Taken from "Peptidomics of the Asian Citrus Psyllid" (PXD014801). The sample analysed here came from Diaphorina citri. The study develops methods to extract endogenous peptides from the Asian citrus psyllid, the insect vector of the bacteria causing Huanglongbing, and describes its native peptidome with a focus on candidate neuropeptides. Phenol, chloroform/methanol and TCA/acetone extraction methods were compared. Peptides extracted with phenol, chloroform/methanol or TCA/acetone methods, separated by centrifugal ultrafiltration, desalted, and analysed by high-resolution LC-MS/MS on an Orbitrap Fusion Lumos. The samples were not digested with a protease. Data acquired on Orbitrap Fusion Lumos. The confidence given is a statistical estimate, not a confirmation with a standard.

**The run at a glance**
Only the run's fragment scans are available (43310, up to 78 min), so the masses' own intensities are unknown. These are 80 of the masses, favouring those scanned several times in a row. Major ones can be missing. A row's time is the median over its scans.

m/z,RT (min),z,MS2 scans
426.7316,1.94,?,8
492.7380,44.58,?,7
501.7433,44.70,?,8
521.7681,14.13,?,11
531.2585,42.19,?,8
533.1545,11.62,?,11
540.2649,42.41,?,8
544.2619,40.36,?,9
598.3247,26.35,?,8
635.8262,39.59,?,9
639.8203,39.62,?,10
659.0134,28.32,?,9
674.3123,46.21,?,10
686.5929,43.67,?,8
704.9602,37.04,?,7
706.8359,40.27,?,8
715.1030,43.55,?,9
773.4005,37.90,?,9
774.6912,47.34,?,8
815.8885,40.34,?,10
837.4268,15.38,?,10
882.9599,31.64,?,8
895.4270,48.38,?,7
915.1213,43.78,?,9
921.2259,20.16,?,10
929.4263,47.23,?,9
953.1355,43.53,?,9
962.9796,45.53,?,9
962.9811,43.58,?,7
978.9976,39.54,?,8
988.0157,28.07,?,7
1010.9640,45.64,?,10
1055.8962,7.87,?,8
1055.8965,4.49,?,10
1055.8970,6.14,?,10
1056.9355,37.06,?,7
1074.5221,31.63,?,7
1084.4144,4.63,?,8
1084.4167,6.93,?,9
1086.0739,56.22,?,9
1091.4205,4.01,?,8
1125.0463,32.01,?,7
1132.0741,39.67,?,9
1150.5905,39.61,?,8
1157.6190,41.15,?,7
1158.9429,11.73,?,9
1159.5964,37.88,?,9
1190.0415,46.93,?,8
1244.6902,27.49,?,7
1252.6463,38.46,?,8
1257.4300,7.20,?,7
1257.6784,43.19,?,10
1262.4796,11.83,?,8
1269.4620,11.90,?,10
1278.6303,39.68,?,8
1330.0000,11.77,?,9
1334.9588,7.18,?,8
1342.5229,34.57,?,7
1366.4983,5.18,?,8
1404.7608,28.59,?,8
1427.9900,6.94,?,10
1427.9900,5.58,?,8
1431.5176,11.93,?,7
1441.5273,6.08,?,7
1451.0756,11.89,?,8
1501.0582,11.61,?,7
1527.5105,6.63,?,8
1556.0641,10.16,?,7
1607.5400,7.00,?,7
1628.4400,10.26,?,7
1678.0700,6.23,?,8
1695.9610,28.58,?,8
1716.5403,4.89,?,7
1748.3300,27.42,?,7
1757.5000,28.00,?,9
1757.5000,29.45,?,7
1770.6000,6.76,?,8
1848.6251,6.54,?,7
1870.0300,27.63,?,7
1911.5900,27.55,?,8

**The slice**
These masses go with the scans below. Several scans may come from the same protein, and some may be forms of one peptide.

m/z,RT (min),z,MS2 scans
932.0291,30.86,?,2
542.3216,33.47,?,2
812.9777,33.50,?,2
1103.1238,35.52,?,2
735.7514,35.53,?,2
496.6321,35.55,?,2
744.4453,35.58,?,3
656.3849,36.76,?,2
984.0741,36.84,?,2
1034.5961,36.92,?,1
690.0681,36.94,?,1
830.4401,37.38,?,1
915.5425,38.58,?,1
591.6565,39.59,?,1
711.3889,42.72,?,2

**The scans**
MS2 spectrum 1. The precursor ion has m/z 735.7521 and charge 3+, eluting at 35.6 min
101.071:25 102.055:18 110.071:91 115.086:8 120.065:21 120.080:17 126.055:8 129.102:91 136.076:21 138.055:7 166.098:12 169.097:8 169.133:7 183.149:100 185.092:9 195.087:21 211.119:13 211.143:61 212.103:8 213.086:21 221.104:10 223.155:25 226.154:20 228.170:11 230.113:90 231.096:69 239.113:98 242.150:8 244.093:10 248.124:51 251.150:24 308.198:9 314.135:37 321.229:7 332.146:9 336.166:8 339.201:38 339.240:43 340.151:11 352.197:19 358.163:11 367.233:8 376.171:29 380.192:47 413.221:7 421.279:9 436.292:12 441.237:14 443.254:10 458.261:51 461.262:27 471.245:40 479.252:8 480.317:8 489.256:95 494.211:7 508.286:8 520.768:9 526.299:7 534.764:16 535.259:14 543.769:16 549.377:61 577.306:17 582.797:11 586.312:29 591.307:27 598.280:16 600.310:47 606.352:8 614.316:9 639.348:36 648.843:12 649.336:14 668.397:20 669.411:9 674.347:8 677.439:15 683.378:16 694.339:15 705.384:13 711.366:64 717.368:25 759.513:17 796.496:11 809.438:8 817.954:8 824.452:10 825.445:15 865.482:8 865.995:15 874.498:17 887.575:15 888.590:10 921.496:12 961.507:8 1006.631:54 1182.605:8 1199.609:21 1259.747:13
Marked peaks:
101.071: imm. Q
102.055: y1-H2O
110.071: imm. H
120.065: y1
183.149: int(IP-CO)
211.119: a2
211.143: int(IP)
221.104: b2-H2O
223.155: int(HI-CO)
226.154: int(PK)
230.113: y2-H2O
231.096: y2-NH3
239.113: b2
242.150: int(IQ)
244.093: int(EN)
248.124: y2
251.150: int(HI)
308.198: int(PIP)
339.201: int(PIQ)
339.240: int(IPK)
352.197: int(THI)
358.163: b3-H2O
376.171: b3
413.221: b7-H2O²⁺
421.279: int(PIPI)
436.292: int(PIKP)
441.237: y4-NH3
458.261: y4
461.262: a4
471.245: b4-H2O
479.252: b8²⁺
489.256: b4
534.764: b9-H2O²⁺
535.259: b9-NH3²⁺
543.769: b9²⁺
549.377: int(PIKPI)
586.312: b5
591.307: b10-H2O²⁺
598.280: int(PKENE)
600.310: b10²⁺
648.843: b11²⁺
668.397: y6
705.384: b12²⁺
711.366: int(PKENEL)
796.496: y7
809.438: b14-NH3²⁺
817.954: b14²⁺
825.445: b7-H2O
865.482: b15-H2O²⁺
874.498: b15²⁺
1006.631: y9
1199.609: b10
First choice: HTHIPKENELPIKPIPIQT - confident, 99%
Protein: Uncharacterized protein LOC103510411 isoform X1 (LOC103510411, A0A1S4ED84)

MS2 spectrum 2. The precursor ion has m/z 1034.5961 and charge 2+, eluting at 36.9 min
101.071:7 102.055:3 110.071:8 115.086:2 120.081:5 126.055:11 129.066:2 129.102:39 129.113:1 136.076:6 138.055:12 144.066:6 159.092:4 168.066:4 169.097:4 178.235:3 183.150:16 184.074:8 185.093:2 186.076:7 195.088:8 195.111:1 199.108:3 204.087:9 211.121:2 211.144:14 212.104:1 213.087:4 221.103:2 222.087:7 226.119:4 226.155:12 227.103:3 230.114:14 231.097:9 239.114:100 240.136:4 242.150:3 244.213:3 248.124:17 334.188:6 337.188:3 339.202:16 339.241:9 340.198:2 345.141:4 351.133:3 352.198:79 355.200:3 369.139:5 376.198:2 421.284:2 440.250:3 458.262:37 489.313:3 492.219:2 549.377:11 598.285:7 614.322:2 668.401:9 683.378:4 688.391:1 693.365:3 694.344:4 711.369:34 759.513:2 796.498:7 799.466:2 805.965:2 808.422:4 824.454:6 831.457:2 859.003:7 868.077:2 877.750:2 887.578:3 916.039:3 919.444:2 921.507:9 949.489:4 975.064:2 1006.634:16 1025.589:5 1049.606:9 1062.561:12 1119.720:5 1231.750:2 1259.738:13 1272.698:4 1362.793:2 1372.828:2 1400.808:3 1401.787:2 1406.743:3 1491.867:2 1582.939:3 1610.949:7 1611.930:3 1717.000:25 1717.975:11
Compared with scan 1, the neutral mass is about 137.06 Da lighter. Recurring here: scan 1's y2, y4, y6, y7 and y9. Shifted by that mass, divided by the ion's charge: scan 1's b3 to 239.114 (b2 here), b4 to 352.198 (b3 here), b10 to 1062.561 (b9 here), b15²⁺ to 805.965 (b14²⁺ here).
Marked peaks:
101.071: imm. Q
102.055: y1-H2O
110.071: imm. H
183.150: int(IP-CO)
211.121: a2
211.144: int(IP)
221.103: b2-H2O
226.155: int(PK)
230.114: y2-H2O
231.097: y2-NH3
239.114: b2
242.150: int(IQ)
248.124: y2
334.188: b3-H2O
337.188: int(PKE-H2O)
339.202: int(PIQ)
339.241: int(IPK)
352.198: b3
355.200: int(PKE)
421.284: int(PIPI)
440.250: y4-H2O
458.262: y4
549.377: int(PIKPI)
598.285: int(PKENE)
668.401: y6
688.391: b6-H2O
711.369: int(PKENEL)
796.498: y7
805.965: b14²⁺
859.003: y15²⁺
949.489: b8
975.064: b17²⁺
1006.634: y9
1025.589: precursor-H2O²⁺
1062.561: b9
1119.720: y10
1231.750: y11-NH3
1272.698: b11
1362.793: y12
1400.808: b12
1491.867: y13
1582.939: a14
1610.949: b14
1717.000: y15
First choice: THIPKENELPIKPIPIQT - confident, 99%
Protein: Uncharacterized protein LOC103510411 isoform X1 (LOC103510411, A0A1S4ED84)

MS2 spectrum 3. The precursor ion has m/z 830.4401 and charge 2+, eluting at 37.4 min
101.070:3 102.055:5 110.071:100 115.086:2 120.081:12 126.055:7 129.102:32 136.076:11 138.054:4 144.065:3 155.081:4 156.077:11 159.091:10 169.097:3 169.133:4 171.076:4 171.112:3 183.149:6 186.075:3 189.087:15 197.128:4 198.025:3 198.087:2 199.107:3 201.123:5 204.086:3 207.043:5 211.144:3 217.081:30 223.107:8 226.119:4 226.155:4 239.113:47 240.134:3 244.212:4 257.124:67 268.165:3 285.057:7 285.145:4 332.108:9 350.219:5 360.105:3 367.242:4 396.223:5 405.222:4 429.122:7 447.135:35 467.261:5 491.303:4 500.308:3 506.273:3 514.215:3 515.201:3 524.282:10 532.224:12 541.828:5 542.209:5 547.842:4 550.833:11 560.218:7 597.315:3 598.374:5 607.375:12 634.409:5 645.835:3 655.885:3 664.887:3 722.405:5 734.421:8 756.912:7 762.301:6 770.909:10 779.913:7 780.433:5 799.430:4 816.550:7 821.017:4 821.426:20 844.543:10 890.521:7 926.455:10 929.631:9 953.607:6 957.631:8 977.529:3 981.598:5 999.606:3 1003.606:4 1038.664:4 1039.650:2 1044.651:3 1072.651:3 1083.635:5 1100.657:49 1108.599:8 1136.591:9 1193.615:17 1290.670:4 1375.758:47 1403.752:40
Marked peaks:
102.055: y1-H2O
110.071: imm. H
155.081: int(GP)
171.112: int(IG)
183.149: int(LP-CO)
189.087: a2
211.144: int(LP)
217.081: b2
239.113: y2-H2O
257.124: y2
268.165: int(PIG)
332.108: b3
360.105: int(EDD)
405.222: int(GPIH)
429.122: b4-H2O
447.135: b4
467.261: y4
506.273: y5-H2O
524.282: y5
532.224: a5
541.828: y10-H2O²⁺
542.209: b5-H2O
550.833: y10²⁺
560.218: b5
597.315: b11²⁺
598.374: y11-H2O²⁺
607.375: y11²⁺
645.835: b12²⁺
655.885: y12-H2O²⁺
664.887: y12²⁺
722.405: y13²⁺
734.421: y7
770.909: b14²⁺
821.426: precursor-H2O²⁺
890.521: y8
926.455: b8
1003.606: y9
1083.635: y10-NH3
1100.657: y10
1108.599: a10
1136.591: b10
1193.615: b11
1290.670: b12
1375.758: a13
1403.752: b13
First choice: SEDDLPIRPIGPIHT - confident, 99%
Protein: Uncharacterized protein LOC103510411 isoform X1 (LOC103510411, A0A1S4ED84)

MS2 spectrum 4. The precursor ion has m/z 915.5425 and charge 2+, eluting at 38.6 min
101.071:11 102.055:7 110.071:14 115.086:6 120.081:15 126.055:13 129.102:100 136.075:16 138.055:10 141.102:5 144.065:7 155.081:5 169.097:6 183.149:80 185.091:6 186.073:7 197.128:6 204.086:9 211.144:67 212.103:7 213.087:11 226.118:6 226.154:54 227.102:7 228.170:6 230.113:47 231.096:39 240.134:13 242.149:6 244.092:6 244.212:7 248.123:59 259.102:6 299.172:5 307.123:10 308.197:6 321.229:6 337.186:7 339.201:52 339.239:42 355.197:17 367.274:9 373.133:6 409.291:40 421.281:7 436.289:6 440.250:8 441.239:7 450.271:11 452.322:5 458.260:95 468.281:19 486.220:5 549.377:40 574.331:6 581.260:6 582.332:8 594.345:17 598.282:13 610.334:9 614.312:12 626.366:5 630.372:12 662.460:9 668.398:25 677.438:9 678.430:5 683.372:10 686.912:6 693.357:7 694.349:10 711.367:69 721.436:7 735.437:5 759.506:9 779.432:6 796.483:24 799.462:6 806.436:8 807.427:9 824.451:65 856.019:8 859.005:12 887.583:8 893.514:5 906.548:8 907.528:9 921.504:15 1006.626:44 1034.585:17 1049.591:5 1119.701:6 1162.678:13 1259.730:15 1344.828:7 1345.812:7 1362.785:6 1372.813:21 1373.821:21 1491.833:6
Relative to scan 2, this peptide measures about 238.11 Da lighter. Recurring here: that scan's y2, y4, y6, y7, y9, y10, y12 and y15²⁺. Moved by the same mass: scan 2's b8 to 711.367 (b6 here), b9 to 824.451 (b7 here), b11 to 1034.585 (b9 here), b12 to 1162.678 (b10 here), b14 to 1372.813 (b12 here).
Marked peaks:
101.071: imm. Q
102.055: y1-H2O
183.149: a2
211.144: b2
226.154: int(PK)
230.113: y2-H2O
231.096: y2-NH3
242.149: int(IQ)
244.092: int(EN)
248.123: y2
308.197: int(PIP)
321.229: b3-H2O
337.186: int(PKE-H2O)
339.201: int(PIQ)
339.239: b3
355.197: int(PKE)
373.133: int(ENE)
421.281: int(PIPI)
436.289: int(PIKP)
440.250: y4-H2O
441.239: y4-NH3
450.271: b4-H2O
452.322: int(LPIK)
458.260: y4
468.281: b4
486.220: int(ENEL)
549.377: int(PIKPI)
582.332: b5
598.282: int(PKENE)
630.372: b11²⁺
668.398: y6
683.372: a6
686.912: b12²⁺
693.357: b6-H2O
694.349: b6-NH3
711.367: b6
735.437: b13²⁺
796.483: y7
806.436: b7-H2O
807.427: b7-NH3
824.451: b7
856.019: b15²⁺
859.005: y15²⁺
921.504: b8
1006.626: y9
1034.585: b9
1119.701: y10
1162.678: b10
1259.730: b11
1344.828: a12
1362.785: y12
1372.813: b12
1373.821: b12 M+1
1491.833: y13
First choice: IPKENELPIKPIPIQT - confident, 99%
Protein: Uncharacterized protein LOC103510411 isoform X1 (LOC103510411, A0A1S4ED84)

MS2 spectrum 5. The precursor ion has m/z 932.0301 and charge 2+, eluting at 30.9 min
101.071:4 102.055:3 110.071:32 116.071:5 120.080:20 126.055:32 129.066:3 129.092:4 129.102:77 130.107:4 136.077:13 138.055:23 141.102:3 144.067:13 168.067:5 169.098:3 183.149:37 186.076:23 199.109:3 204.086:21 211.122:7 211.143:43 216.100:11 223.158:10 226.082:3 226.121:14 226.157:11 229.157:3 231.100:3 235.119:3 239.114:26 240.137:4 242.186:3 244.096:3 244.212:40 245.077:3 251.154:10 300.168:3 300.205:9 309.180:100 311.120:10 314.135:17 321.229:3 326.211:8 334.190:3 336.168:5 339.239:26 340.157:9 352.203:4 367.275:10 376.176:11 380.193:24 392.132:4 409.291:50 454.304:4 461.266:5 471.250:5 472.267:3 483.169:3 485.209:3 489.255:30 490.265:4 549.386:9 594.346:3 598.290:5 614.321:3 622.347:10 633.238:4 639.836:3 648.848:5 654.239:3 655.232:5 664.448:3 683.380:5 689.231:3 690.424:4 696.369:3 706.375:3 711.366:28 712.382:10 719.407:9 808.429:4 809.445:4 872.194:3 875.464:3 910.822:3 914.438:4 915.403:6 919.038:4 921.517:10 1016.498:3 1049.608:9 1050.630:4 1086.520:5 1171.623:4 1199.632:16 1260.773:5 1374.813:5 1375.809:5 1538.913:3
Against scan 1, the neutral mass is about 342.19 Da lighter. The peaks in common include that scan's b2, b3, b4, b10 and b11²⁺. Moved by the same mass: that scan's y4 to 116.071 (y1 here), y6 to 326.211 (y3 here), y7 to 454.304 (y4 here), y9 to 664.448 (y6 here).
Marked peaks:
102.055: imm. E
110.071: imm. H
116.071: y1
211.122: a2
229.157: y2
239.114: b2
326.211: y3
376.176: b3
454.304: y4
461.266: a4
471.250: b4-H2O
489.255: b4
639.836: b11-H2O²⁺
648.848: b11²⁺
664.448: y6
696.369: b12-H2O²⁺
809.445: b14-NH3²⁺
1086.520: b9
1199.632: b10
1374.813: y12
1375.809: y12 M+1
First choice: HTHIPKENELPIKPIP - confident, 99%
Protein: Uncharacterized protein LOC103510411 isoform X1 (LOC103510411, A0A1S4ED84)

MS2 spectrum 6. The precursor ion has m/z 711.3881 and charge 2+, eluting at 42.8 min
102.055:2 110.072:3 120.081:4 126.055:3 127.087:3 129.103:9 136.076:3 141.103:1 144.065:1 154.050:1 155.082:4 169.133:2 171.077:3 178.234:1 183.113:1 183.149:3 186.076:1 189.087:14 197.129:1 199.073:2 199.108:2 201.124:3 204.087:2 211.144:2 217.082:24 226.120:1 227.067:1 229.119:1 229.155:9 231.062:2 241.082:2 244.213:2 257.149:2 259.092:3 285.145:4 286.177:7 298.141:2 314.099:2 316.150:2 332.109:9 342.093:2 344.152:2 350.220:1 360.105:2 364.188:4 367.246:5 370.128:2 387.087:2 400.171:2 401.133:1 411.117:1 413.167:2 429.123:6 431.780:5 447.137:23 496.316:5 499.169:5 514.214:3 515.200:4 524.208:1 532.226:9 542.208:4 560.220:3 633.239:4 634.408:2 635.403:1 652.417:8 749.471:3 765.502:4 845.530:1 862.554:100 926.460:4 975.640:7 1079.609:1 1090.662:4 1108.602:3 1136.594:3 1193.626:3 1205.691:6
Against scan 3, the neutral mass is about 238.10 Da lighter. Recurring here: scan 3's b2, b3, b4, b5, b8, b10 and b11. Moved by the same mass: scan 3's y4 to 229.155 (y2 here), y5 to 286.177 (y3 here), y7 to 496.316 (y5 here), y8 to 652.417 (y6 here), y9 to 765.502 (y7 here).
Marked peaks:
102.055: imm. E
127.087: int(GP-CO)
155.082: int(GP)
189.087: a2
199.073: b2-H2O
201.124: int(DL-CO)
211.144: y2-H2O
217.082: b2
229.119: int(DL)
229.155: y2
231.062: int(DD)
286.177: y3
314.099: b3-H2O
332.109: b3
342.093: int(EDD-H2O)
360.105: int(EDD)
367.246: int(PIR)
429.123: b4-H2O
431.780: y8²⁺
447.137: b4
496.316: y5
532.226: a5
542.208: b5-H2O
560.220: b5
634.408: int(PIRPIG)
652.417: y6
765.502: y7
845.530: y8-NH3
862.554: y8
926.460: b8
975.640: y9
1090.662: y10
1108.602: a10
1136.594: b10
1193.626: b11
1205.691: y11
First choice: SEDDLPIRPIGPI - confident, 99%
Protein: Uncharacterized protein LOC103510411 isoform X1 (LOC103510411, A0A1S4ED84)

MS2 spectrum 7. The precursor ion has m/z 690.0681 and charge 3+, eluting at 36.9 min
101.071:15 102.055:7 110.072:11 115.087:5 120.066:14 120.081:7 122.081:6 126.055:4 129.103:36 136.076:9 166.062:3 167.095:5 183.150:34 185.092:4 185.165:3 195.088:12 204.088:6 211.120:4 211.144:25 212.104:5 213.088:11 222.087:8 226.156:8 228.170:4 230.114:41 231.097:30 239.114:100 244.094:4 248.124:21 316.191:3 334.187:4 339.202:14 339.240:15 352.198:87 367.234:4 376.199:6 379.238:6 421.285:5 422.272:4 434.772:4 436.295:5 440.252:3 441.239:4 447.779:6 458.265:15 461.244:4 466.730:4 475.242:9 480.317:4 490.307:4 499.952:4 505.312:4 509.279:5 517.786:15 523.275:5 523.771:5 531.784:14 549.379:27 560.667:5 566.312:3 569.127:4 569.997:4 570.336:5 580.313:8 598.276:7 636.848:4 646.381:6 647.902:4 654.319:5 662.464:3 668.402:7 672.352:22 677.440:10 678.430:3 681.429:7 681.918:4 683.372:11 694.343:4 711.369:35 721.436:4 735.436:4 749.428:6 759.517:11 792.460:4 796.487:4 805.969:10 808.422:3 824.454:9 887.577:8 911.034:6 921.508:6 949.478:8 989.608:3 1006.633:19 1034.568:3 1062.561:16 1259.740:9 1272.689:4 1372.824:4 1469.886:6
Same neutral mass as scan 2, at another charge and at about the same time. Recurring here: scan 2's b9, b11, b14²⁺, y2, y4, y6, y7 and y9.
Marked peaks:
101.071: imm. Q
102.055: y1-H2O
110.072: imm. H
120.066: y1
183.150: int(IP-CO)
211.120: a2
211.144: int(IP)
226.156: int(PK)
230.114: y2-H2O
231.097: y2-NH3
239.114: b2
244.094: int(EN)
248.124: y2
334.187: b3-H2O
339.202: int(PIQ)
339.240: int(IPK)
352.198: b3
421.285: int(PIPI)
436.295: int(PIKP)
440.252: y4-H2O
441.239: y4-NH3
458.265: y4
466.730: b8-NH3²⁺
475.242: b8²⁺
523.275: b9-NH3²⁺
523.771: b9-NH3²⁺ M+1
531.784: b9²⁺
549.379: int(PIKPI)
580.313: b10²⁺
636.848: b11²⁺
668.402: y6
711.369: int(PKENEL)
749.428: b13²⁺
796.487: y7
805.969: b14²⁺
911.034: b16²⁺
949.478: b8
989.608: y9-NH3
1006.633: y9
1034.568: a9
1062.561: b9
1272.689: b11
First choice: THIPKENELPIKPIPIQT - confident, 99%
Protein: Uncharacterized protein LOC103510411 isoform X1 (LOC103510411, A0A1S4ED84)

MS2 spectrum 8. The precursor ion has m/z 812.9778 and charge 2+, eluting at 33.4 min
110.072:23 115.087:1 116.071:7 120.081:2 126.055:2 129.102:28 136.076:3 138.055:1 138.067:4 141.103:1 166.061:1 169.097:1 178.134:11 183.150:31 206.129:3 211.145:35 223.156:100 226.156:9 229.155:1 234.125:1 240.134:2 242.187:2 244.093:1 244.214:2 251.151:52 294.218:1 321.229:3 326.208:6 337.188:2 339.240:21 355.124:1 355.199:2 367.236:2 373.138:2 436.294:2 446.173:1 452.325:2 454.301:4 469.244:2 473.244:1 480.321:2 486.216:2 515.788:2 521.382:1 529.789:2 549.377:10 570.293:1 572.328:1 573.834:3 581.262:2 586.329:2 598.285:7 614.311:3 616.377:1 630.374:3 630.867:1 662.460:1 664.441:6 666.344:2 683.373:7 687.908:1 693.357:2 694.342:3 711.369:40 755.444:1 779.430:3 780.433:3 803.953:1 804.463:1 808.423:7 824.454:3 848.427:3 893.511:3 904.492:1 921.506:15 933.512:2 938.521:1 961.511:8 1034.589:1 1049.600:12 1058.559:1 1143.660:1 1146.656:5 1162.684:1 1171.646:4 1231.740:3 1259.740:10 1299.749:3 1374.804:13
Against scan 5, this peptide measures about 238.10 Da lighter. Shared peaks include that scan's y1, y2, y3, y4, y6 and y12. Shifted by that mass, divided by the ion's charge: that scan's b4 to 251.151 (b2 here), b9 to 848.427 (b7 here), b10 to 961.511 (b8 here), b11²⁺ to 529.789 (b9²⁺ here).
Marked peaks:
110.072: imm. H
116.071: y1
211.145: y2-H2O
223.156: a2
226.156: int(PK)
229.155: y2
242.187: int(IK)
244.093: int(EN)
251.151: b2
326.208: y3
337.188: int(PKE-H2O)
339.240: int(IPK)
355.124: int(ENE-H2O)
355.199: int(PKE)
373.138: int(ENE)
436.294: y4-H2O
452.325: int(LPIK)
454.301: y4
469.244: int(PKEN)
529.789: b9²⁺
549.377: int(PIKPI)
586.329: b10²⁺
598.285: int(PKENE)
630.374: y11-H2O²⁺
630.867: y11-NH3²⁺
664.441: y6
687.908: y12²⁺
711.369: int(PKENEL)
755.444: b13²⁺
804.463: precursor-NH3²⁺
848.427: b7
933.512: a8
961.511: b8
1058.559: b9
1143.660: a10
1171.646: b10
1259.740: y11-H2O
1299.749: b11
1374.804: y12
First choice: HIPKENELPIKPIP - confident, 99%
Protein: Uncharacterized protein LOC103510411 isoform X1 (LOC103510411, A0A1S4ED84)

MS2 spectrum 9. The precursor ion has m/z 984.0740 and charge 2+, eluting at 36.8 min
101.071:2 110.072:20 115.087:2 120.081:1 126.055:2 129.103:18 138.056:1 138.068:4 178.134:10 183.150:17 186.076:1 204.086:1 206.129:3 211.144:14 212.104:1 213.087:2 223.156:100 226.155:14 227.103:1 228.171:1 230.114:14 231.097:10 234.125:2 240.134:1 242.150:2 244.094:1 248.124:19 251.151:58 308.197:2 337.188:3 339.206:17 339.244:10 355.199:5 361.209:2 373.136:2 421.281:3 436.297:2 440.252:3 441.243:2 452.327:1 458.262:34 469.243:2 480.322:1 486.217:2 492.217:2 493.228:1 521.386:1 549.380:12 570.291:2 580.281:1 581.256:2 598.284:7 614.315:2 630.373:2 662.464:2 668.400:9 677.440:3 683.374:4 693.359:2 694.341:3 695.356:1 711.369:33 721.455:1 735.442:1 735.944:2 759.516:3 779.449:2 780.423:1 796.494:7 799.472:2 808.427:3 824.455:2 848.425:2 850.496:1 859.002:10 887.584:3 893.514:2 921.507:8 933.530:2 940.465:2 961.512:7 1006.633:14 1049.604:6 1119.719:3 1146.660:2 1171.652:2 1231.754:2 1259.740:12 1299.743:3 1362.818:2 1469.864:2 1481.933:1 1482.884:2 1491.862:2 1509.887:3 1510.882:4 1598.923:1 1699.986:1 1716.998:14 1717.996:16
Compared with scan 2, this peptide measures about 101.04 Da lighter. Shared peaks include that scan's y4, y6, y7, y9, y10, y13, y15 and y15²⁺. Moved by the same mass: scan 2's b3 to 251.151 (b2 here), b9 to 961.512 (b8 here), b11 to 1171.652 (b10 here), b12 to 1299.743 (b11 here), b14 to 1509.887 (b13 here).
Marked peaks:
101.071: imm. Q
110.072: imm. H
183.150: int(IP-CO)
211.144: int(IP)
223.156: a2
226.155: int(PK)
230.114: y2-H2O
231.097: y2-NH3
242.150: int(IQ)
244.094: int(EN)
248.124: y2
251.151: b2
308.197: int(PIP)
337.188: int(PKE-H2O)
339.206: int(PIQ)
355.199: int(PKE)
361.209: y3
373.136: int(ENE)
421.281: int(PIPI)
436.297: int(PIKP)
440.252: y4-H2O
452.327: int(LPIK)
458.262: y4
469.243: int(PKEN)
486.217: int(ENEL)
549.380: int(PIKPI)
598.284: int(PKENE)
668.400: y6
711.369: int(PKENEL)
796.494: y7
848.425: b7
850.496: y15-NH3²⁺
859.002: y15²⁺
961.512: b8
1006.633: y9
1119.719: y10
1171.652: b10
1299.743: b11
1491.862: y13
1509.887: b13
1510.882: b13 M+1
1699.986: y15-NH3
1716.998: y15
1717.996: y15 M+1
First choice: HIPKENELPIKPIPIQT - confident, 99%
Protein: Uncharacterized protein LOC103510411 isoform X1 (LOC103510411, A0A1S4ED84)

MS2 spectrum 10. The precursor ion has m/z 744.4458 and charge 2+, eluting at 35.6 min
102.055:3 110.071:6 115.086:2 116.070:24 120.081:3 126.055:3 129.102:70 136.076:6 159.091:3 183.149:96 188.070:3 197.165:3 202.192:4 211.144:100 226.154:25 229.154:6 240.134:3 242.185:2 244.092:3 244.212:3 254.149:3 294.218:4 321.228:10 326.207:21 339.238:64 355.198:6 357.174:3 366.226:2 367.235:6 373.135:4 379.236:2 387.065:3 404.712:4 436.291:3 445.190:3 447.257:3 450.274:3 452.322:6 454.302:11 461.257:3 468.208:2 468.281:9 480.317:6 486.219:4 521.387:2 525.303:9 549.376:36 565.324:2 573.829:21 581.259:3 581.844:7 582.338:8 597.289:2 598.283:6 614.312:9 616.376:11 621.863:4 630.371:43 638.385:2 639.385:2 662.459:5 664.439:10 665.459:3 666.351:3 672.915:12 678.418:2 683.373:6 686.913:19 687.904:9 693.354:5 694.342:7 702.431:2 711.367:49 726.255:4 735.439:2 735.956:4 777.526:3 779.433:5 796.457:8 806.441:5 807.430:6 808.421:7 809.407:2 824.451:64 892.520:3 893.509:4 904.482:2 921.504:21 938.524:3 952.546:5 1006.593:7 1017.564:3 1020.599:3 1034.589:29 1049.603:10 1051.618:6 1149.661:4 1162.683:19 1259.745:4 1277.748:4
Compared with scan 8, this peptide measures about 137.06 Da lighter. Recurring here: that scan's y1, y2, y3, y4, y6 and y12²⁺. Shifted by that mass, divided by the ion's charge: that scan's b7 to 711.367 (b6 here), b8 to 824.451 (b7 here), b9 to 921.504 (b8 here), b9²⁺ to 461.257 (b8²⁺ here), b10 to 1034.589 (b9 here).
Marked peaks:
102.055: imm. E
116.070: y1
183.149: a2
211.144: b2
226.154: int(PK)
229.154: y2
242.185: int(IK)
244.092: int(EN)
321.228: b3-H2O
326.207: y3
339.238: b3
355.198: int(PKE)
357.174: int(NEL)
373.135: int(ENE)
436.291: y4-H2O
450.274: b4-H2O
452.322: int(LPIK)
454.302: y4
461.257: b8²⁺
468.281: b4
486.219: int(ENEL)
549.376: int(PIKPI)
581.844: b10²⁺
598.283: int(PKENE)
621.863: b11-NH3²⁺
630.371: b11²⁺
664.439: y6
683.373: a6
686.913: b12²⁺
687.904: y12²⁺
693.354: b6-H2O
694.342: b6-NH3
711.367: b6
735.439: precursor-H2O²⁺
777.526: y7
796.457: a7
806.441: b7-H2O
807.430: b7-NH3
824.451: b7
893.509: a8
904.482: b8-NH3
921.504: b8
1006.593: a9
1017.564: b9-NH3
1020.599: y9
1034.589: b9
1149.661: y10
1162.683: b10
1259.745: b11
1277.748: y11
First choice: IPKENELPIKPIP - confident, 99%
Protein: Uncharacterized protein LOC103510411 isoform X1 (LOC103510411, A0A1S4ED84)

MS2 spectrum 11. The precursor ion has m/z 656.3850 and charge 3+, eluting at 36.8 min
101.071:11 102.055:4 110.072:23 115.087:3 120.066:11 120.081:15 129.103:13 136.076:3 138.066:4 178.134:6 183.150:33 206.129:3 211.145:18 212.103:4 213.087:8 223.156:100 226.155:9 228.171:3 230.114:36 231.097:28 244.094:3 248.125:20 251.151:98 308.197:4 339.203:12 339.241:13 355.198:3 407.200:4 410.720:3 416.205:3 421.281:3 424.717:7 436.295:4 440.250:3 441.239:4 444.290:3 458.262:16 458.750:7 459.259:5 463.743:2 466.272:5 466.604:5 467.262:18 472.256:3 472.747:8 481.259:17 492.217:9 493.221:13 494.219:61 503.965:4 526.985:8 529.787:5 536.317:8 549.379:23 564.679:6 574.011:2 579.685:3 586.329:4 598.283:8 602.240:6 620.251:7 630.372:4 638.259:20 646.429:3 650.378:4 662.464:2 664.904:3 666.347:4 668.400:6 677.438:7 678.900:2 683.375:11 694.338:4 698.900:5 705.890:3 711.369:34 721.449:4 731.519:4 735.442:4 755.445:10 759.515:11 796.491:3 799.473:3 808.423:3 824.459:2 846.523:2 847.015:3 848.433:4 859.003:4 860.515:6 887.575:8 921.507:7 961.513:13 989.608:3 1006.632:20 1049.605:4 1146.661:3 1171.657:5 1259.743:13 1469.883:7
The same neutral mass as scan 9, in a different charge state and at about the same time. Recurring here: that scan's b8, b10, y2, y4, y6, y7, y9 and y15²⁺.
Marked peaks:
101.071: imm. Q
102.055: y1-H2O
110.072: imm. H
120.066: y1
183.150: int(IP-CO)
211.145: int(IP)
223.156: a2
226.155: int(PK)
230.114: y2-H2O
231.097: y2-NH3
244.094: int(EN)
248.125: y2
251.151: b2
308.197: int(PIP)
339.203: int(PIQ)
339.241: int(IPK)
355.198: int(PKE)
416.205: b7-NH3²⁺
421.281: int(PIPI)
424.717: b7²⁺
436.295: int(PIKP)
440.250: y4-H2O
441.239: y4-NH3
458.262: y4
472.256: b8-H2O²⁺
472.747: b8-NH3²⁺
481.259: b8²⁺
529.787: b9²⁺
549.379: int(PIKPI)
586.329: b10²⁺
598.283: int(PKENE)
646.429: int(PIKPIP)
650.378: b11²⁺
668.400: y6
698.900: b12²⁺
711.369: int(PKENEL)
755.445: b13²⁺
796.491: y7
848.433: b7
859.003: y15²⁺
860.515: b15²⁺
961.513: b8
989.608: y9-NH3
1006.632: y9
1171.657: b10
First choice: HIPKENELPIKPIPIQT - confident, 99%
Protein: Uncharacterized protein LOC103510411 isoform X1 (LOC103510411, A0A1S4ED84)

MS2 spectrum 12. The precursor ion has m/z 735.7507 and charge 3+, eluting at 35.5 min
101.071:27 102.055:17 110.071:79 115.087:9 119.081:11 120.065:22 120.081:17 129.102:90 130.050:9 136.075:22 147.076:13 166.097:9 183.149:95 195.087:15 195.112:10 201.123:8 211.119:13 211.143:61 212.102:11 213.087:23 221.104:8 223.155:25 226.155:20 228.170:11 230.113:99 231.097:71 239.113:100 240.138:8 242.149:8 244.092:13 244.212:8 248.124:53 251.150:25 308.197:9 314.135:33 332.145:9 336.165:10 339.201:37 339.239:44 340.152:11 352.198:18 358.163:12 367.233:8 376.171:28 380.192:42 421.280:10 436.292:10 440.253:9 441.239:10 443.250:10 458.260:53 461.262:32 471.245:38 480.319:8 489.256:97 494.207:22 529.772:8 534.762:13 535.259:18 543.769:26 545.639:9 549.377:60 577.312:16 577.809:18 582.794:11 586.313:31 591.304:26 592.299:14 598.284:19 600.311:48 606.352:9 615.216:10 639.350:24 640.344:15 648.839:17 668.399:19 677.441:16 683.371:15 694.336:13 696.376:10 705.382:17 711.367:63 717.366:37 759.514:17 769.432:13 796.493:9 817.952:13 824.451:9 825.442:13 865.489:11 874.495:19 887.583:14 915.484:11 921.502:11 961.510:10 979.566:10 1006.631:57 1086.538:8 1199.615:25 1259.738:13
The same precursor as scan 1 and at about the same time. Shared peaks include that scan's b14²⁺, b15²⁺, y1, y2, y4, y6, y7 and y9.
Marked peaks:
101.071: imm. Q
102.055: y1-H2O
110.071: imm. H
120.065: y1
183.149: int(IP-CO)
211.119: a2
211.143: int(IP)
221.104: b2-H2O
223.155: int(HI-CO)
226.155: int(PK)
230.113: y2-H2O
231.097: y2-NH3
239.113: b2
242.149: int(IQ)
244.092: int(EN)
248.124: y2
251.150: int(HI)
308.197: int(PIP)
339.201: int(PIQ)
339.239: int(IPK)
352.198: int(THI)
358.163: b3-H2O
376.171: b3
421.280: int(PIPI)
436.292: int(PIKP)
440.253: y4-H2O
441.239: y4-NH3
458.260: y4
461.262: a4
471.245: b4-H2O
489.256: b4
534.762: b9-H2O²⁺
535.259: b9-NH3²⁺
543.769: b9²⁺
549.377: int(PIKPI)
586.313: b5
591.304: b10-H2O²⁺
598.284: int(PKENE)
600.311: b10²⁺
648.839: b11²⁺
668.399: y6
696.376: b12-H2O²⁺
705.382: b12²⁺
711.367: int(PKENEL)
769.432: b13²⁺
796.493: y7
817.952: b14²⁺
825.442: b7-H2O
865.489: b15-H2O²⁺
874.495: b15²⁺
979.566: b17²⁺
1006.631: y9
1086.538: b9
1199.615: b10
First choice: HTHIPKENELPIKPIPIQT - confident, 99%
Protein: Uncharacterized protein LOC103510411 isoform X1 (LOC103510411, A0A1S4ED84)

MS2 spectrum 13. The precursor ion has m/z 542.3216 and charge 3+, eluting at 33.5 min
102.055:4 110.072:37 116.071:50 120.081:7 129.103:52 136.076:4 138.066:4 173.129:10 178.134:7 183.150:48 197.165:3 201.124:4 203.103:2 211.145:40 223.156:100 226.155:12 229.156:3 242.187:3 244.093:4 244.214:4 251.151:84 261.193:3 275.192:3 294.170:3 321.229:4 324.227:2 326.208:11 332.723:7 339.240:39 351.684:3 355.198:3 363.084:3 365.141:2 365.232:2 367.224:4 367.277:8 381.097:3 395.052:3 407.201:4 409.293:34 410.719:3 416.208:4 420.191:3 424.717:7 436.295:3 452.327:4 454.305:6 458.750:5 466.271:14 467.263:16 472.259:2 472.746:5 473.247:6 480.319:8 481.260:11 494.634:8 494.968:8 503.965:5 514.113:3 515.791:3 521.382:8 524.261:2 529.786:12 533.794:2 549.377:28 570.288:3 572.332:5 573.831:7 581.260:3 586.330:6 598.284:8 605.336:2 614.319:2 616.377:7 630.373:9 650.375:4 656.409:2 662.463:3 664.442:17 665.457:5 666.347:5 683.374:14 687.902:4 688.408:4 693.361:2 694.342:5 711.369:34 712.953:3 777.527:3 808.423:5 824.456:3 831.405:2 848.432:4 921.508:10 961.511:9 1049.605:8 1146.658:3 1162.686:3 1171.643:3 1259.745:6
Same neutral mass as scan 8, in a different charge state and at about the same time. Recurring here: that scan's b10, b10²⁺, y1, y2, y3, y4, y6 and y12²⁺.
Marked peaks:
102.055: imm. E
110.072: imm. H
116.071: y1
211.145: y2-H2O
223.156: a2
226.155: int(PK)
229.156: y2
242.187: int(IK)
244.093: int(EN)
251.151: b2
294.170: b5-H2O²⁺
324.227: int(LPI)
326.208: y3
332.723: y6²⁺
339.240: int(IPK)
351.684: b6-NH3²⁺
355.198: int(PKE)
416.208: b7-NH3²⁺
424.717: b7²⁺
436.295: y4-H2O
452.327: int(LPIK)
454.305: y4
472.259: b8-H2O²⁺
472.746: b8-NH3²⁺
473.247: b8-NH3²⁺ M+1
481.260: b8²⁺
529.786: b9²⁺
549.377: int(PIKPI)
586.330: b10²⁺
598.284: int(PKENE)
605.336: b5
630.373: y11-H2O²⁺
650.375: b11²⁺
664.442: y6
687.902: y12²⁺
688.408: y12²⁺ M+1
711.369: int(PKENEL)
777.527: y7
831.405: b7-NH3
848.432: b7
961.511: b8
1171.643: b10
1259.745: y11-H2O
First choice: HIPKENELPIKPIP - confident, 99%
Protein: Uncharacterized protein LOC103510411 isoform X1 (LOC103510411, A0A1S4ED84)

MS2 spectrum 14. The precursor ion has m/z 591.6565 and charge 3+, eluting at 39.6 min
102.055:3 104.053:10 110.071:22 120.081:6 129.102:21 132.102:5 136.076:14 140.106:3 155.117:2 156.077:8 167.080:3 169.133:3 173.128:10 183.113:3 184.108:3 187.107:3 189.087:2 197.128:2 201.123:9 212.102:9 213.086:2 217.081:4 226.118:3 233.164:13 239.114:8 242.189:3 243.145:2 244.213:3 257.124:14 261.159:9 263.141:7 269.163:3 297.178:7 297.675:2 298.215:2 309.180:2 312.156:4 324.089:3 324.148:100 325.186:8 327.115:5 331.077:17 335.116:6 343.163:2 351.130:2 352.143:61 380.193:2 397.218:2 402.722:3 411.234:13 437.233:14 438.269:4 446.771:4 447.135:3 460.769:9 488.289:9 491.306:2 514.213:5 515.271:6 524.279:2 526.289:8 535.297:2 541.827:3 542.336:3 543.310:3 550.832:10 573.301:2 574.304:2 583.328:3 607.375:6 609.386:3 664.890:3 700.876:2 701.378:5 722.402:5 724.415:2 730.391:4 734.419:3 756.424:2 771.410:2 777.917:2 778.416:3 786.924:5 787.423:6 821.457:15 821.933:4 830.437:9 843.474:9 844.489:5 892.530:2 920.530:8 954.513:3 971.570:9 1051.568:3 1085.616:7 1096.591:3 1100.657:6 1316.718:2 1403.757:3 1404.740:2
Against scan 3, this peptide measures about 113.08 Da heavier. Recurring here: scan 3's y2, y5, y7, y10, y10²⁺, y11²⁺, y12²⁺ and y13²⁺. Shifted by that mass: scan 3's b12 to 1403.757 (b13 here).
Marked peaks:
102.055: y1-H2O
110.071: imm. H
173.128: a2
183.113: b2-H2O
201.123: b2
239.114: y2-H2O
257.124: y2
312.156: b3-H2O
524.279: y5
541.827: y10-H2O²⁺
550.832: y10²⁺
607.375: y11²⁺
664.890: y12²⁺
722.402: y13²⁺
734.419: y7
777.917: y14-H2O²⁺
778.416: y14-NH3²⁺
786.924: y14²⁺
787.423: y14²⁺ M+1
821.933: y15-NH3²⁺
830.437: y15²⁺
1100.657: y10
1403.757: b13
First choice: LSEDDLPIRPIGPIHT - confident, 99%
Protein: Uncharacterized protein LOC103510411 isoform X1 (LOC103510411, A0A1S4ED84)

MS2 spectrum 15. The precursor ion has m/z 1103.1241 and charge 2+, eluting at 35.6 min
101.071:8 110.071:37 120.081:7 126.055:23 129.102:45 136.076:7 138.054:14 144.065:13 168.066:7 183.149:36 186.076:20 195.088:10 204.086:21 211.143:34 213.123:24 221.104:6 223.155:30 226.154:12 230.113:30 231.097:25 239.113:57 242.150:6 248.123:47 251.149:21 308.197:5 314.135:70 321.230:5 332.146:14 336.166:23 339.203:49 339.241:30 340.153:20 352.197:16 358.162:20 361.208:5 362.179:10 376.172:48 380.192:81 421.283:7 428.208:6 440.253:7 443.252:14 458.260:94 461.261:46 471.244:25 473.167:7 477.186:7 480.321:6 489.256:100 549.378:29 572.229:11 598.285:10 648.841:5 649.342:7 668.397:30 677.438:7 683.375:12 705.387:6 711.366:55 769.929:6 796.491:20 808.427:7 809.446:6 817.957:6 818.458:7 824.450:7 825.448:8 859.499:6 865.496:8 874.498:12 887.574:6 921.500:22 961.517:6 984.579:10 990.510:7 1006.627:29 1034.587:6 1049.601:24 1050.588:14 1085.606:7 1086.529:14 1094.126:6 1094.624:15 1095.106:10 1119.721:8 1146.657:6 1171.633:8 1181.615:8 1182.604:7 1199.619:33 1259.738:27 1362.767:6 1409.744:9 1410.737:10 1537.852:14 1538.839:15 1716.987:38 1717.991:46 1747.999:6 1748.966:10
The same neutral mass as scan 1, in a different charge state and at about the same time. Shared peaks include scan 1's b12²⁺, b14²⁺, b15²⁺, y2, y4, y6, y7 and y9.
Marked peaks:
101.071: imm. Q
110.071: imm. H
183.149: int(IP-CO)
211.143: int(IP)
221.104: b2-H2O
223.155: int(HI-CO)
226.154: int(PK)
230.113: y2-H2O
231.097: y2-NH3
239.113: b2
242.150: int(IQ)
248.123: y2
251.149: int(HI)
308.197: int(PIP)
339.203: int(PIQ)
339.241: int(IPK)
352.197: int(THI)
358.162: b3-H2O
361.208: y3
376.172: b3
421.283: int(PIPI)
440.253: y4-H2O
458.260: y4
461.261: a4
471.244: b4-H2O
489.256: b4
549.378: int(PIKPI)
598.285: int(PKENE)
648.841: b11²⁺
649.342: b11²⁺ M+1
668.397: y6
705.387: b12²⁺
711.366: int(PKENEL)
796.491: y7
809.446: b14-NH3²⁺
817.957: b14²⁺
818.458: b14²⁺ M+1
865.496: b15-H2O²⁺
874.498: b15²⁺
1006.627: y9
1034.587: y18²⁺
1086.529: b9
1094.126: precursor-H2O²⁺
1094.624: precursor-H2O²⁺ M+1
1119.721: y10
1181.615: b10-H2O
1182.604: b10-NH3
1199.619: b10
1409.744: b12
1410.737: b12 M+1
1537.852: b13
1716.987: y15
1717.991: y15 M+1
1747.999: b15
First choice: HTHIPKENELPIKPIPIQT - confident, 99%
Protein: Uncharacterized protein LOC103510411 isoform X1 (LOC103510411, A0A1S4ED84)

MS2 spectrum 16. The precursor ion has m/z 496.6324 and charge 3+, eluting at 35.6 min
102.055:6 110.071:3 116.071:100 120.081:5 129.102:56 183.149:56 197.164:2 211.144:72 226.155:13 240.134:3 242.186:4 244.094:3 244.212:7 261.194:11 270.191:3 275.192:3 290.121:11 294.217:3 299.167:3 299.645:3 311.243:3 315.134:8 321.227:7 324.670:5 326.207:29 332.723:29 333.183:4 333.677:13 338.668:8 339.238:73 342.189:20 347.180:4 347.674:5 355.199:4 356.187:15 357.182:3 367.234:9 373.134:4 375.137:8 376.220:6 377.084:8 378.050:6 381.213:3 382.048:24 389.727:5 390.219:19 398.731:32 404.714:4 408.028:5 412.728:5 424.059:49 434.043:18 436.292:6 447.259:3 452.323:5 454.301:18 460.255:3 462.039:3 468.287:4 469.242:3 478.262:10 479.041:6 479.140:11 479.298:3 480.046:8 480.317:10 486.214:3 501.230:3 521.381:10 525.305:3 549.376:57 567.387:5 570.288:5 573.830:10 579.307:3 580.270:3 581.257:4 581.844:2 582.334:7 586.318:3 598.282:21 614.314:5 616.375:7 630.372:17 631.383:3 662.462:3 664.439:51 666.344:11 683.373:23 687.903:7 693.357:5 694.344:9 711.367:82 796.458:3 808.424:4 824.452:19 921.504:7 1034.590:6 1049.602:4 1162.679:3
Same neutral mass as scan 10, in a different charge state and at about the same time. The peaks in common include that scan's b10, b10²⁺, b11²⁺, y1, y3, y4, y6 and y12²⁺.
Marked peaks:
102.055: imm. E
116.071: y1
183.149: a2
211.144: b2
226.155: int(PK)
242.186: int(IK)
244.094: int(EN)
311.243: a3
321.227: b3-H2O
326.207: y3
332.723: y6²⁺
339.238: b3
347.180: b6-H2O²⁺
347.674: b6-NH3²⁺
355.199: int(PKE)
356.187: b6²⁺
373.134: int(ENE)
412.728: b7²⁺
436.292: y4-H2O
452.323: int(LPIK)
454.301: y4
469.242: int(PKEN)
501.230: int(KENE)
549.376: int(PIKPI)
567.387: y5
581.844: b10²⁺
598.282: int(PKENE)
630.372: b11²⁺
664.439: y6
683.373: a6
687.903: y12²⁺
693.357: b6-H2O
694.344: b6-NH3
711.367: b6
796.458: a7
824.452: b7
921.504: b8
1034.590: b9
1162.679: b10
First choice: IPKENELPIKPIP - confident, 99%
Protein: Uncharacterized protein LOC103510411 isoform X1 (LOC103510411, A0A1S4ED84)

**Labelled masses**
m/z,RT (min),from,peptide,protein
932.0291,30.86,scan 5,HTHIPKENELPIKPIP,Uncharacterized protein LOC103510411 isoform X1 (A0A1S4ED84)
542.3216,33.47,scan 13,HIPKENELPIKPIP,Uncharacterized protein LOC103510411 isoform X1 (A0A1S4ED84)
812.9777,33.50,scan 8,HIPKENELPIKPIP,Uncharacterized protein LOC103510411 isoform X1 (A0A1S4ED84)
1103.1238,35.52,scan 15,HTHIPKENELPIKPIPIQT,Uncharacterized protein LOC103510411 isoform X1 (A0A1S4ED84)
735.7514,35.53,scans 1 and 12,HTHIPKENELPIKPIPIQT,Uncharacterized protein LOC103510411 isoform X1 (A0A1S4ED84)
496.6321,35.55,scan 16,IPKENELPIKPIP,Uncharacterized protein LOC103510411 isoform X1 (A0A1S4ED84)
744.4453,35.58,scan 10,IPKENELPIKPIP,Uncharacterized protein LOC103510411 isoform X1 (A0A1S4ED84)
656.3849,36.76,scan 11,HIPKENELPIKPIPIQT,Uncharacterized protein LOC103510411 isoform X1 (A0A1S4ED84)
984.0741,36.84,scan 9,HIPKENELPIKPIPIQT,Uncharacterized protein LOC103510411 isoform X1 (A0A1S4ED84)
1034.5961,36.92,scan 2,THIPKENELPIKPIPIQT,Uncharacterized protein LOC103510411 isoform X1 (A0A1S4ED84)
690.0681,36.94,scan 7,THIPKENELPIKPIPIQT,Uncharacterized protein LOC103510411 isoform X1 (A0A1S4ED84)
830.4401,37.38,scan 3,SEDDLPIRPIGPIHT,Uncharacterized protein LOC103510411 isoform X1 (A0A1S4ED84)
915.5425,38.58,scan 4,IPKENELPIKPIPIQT,Uncharacterized protein LOC103510411 isoform X1 (A0A1S4ED84)
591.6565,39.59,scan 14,LSEDDLPIRPIGPIHT,Uncharacterized protein LOC103510411 isoform X1 (A0A1S4ED84)
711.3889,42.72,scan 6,SEDDLPIRPIGPI,Uncharacterized protein LOC103510411 isoform X1 (A0A1S4ED84)

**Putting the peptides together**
- Scans 1, 2, 3, 4, 5, 6, 7, 8, 9, 10, 11, 12, 13, 14, 15 and 16: 10 peptides of Uncharacterized protein LOC103510411 isoform X1 (LOC103510411, A0A1S4ED84). These scans cover residues 128-160 of its 271 residues.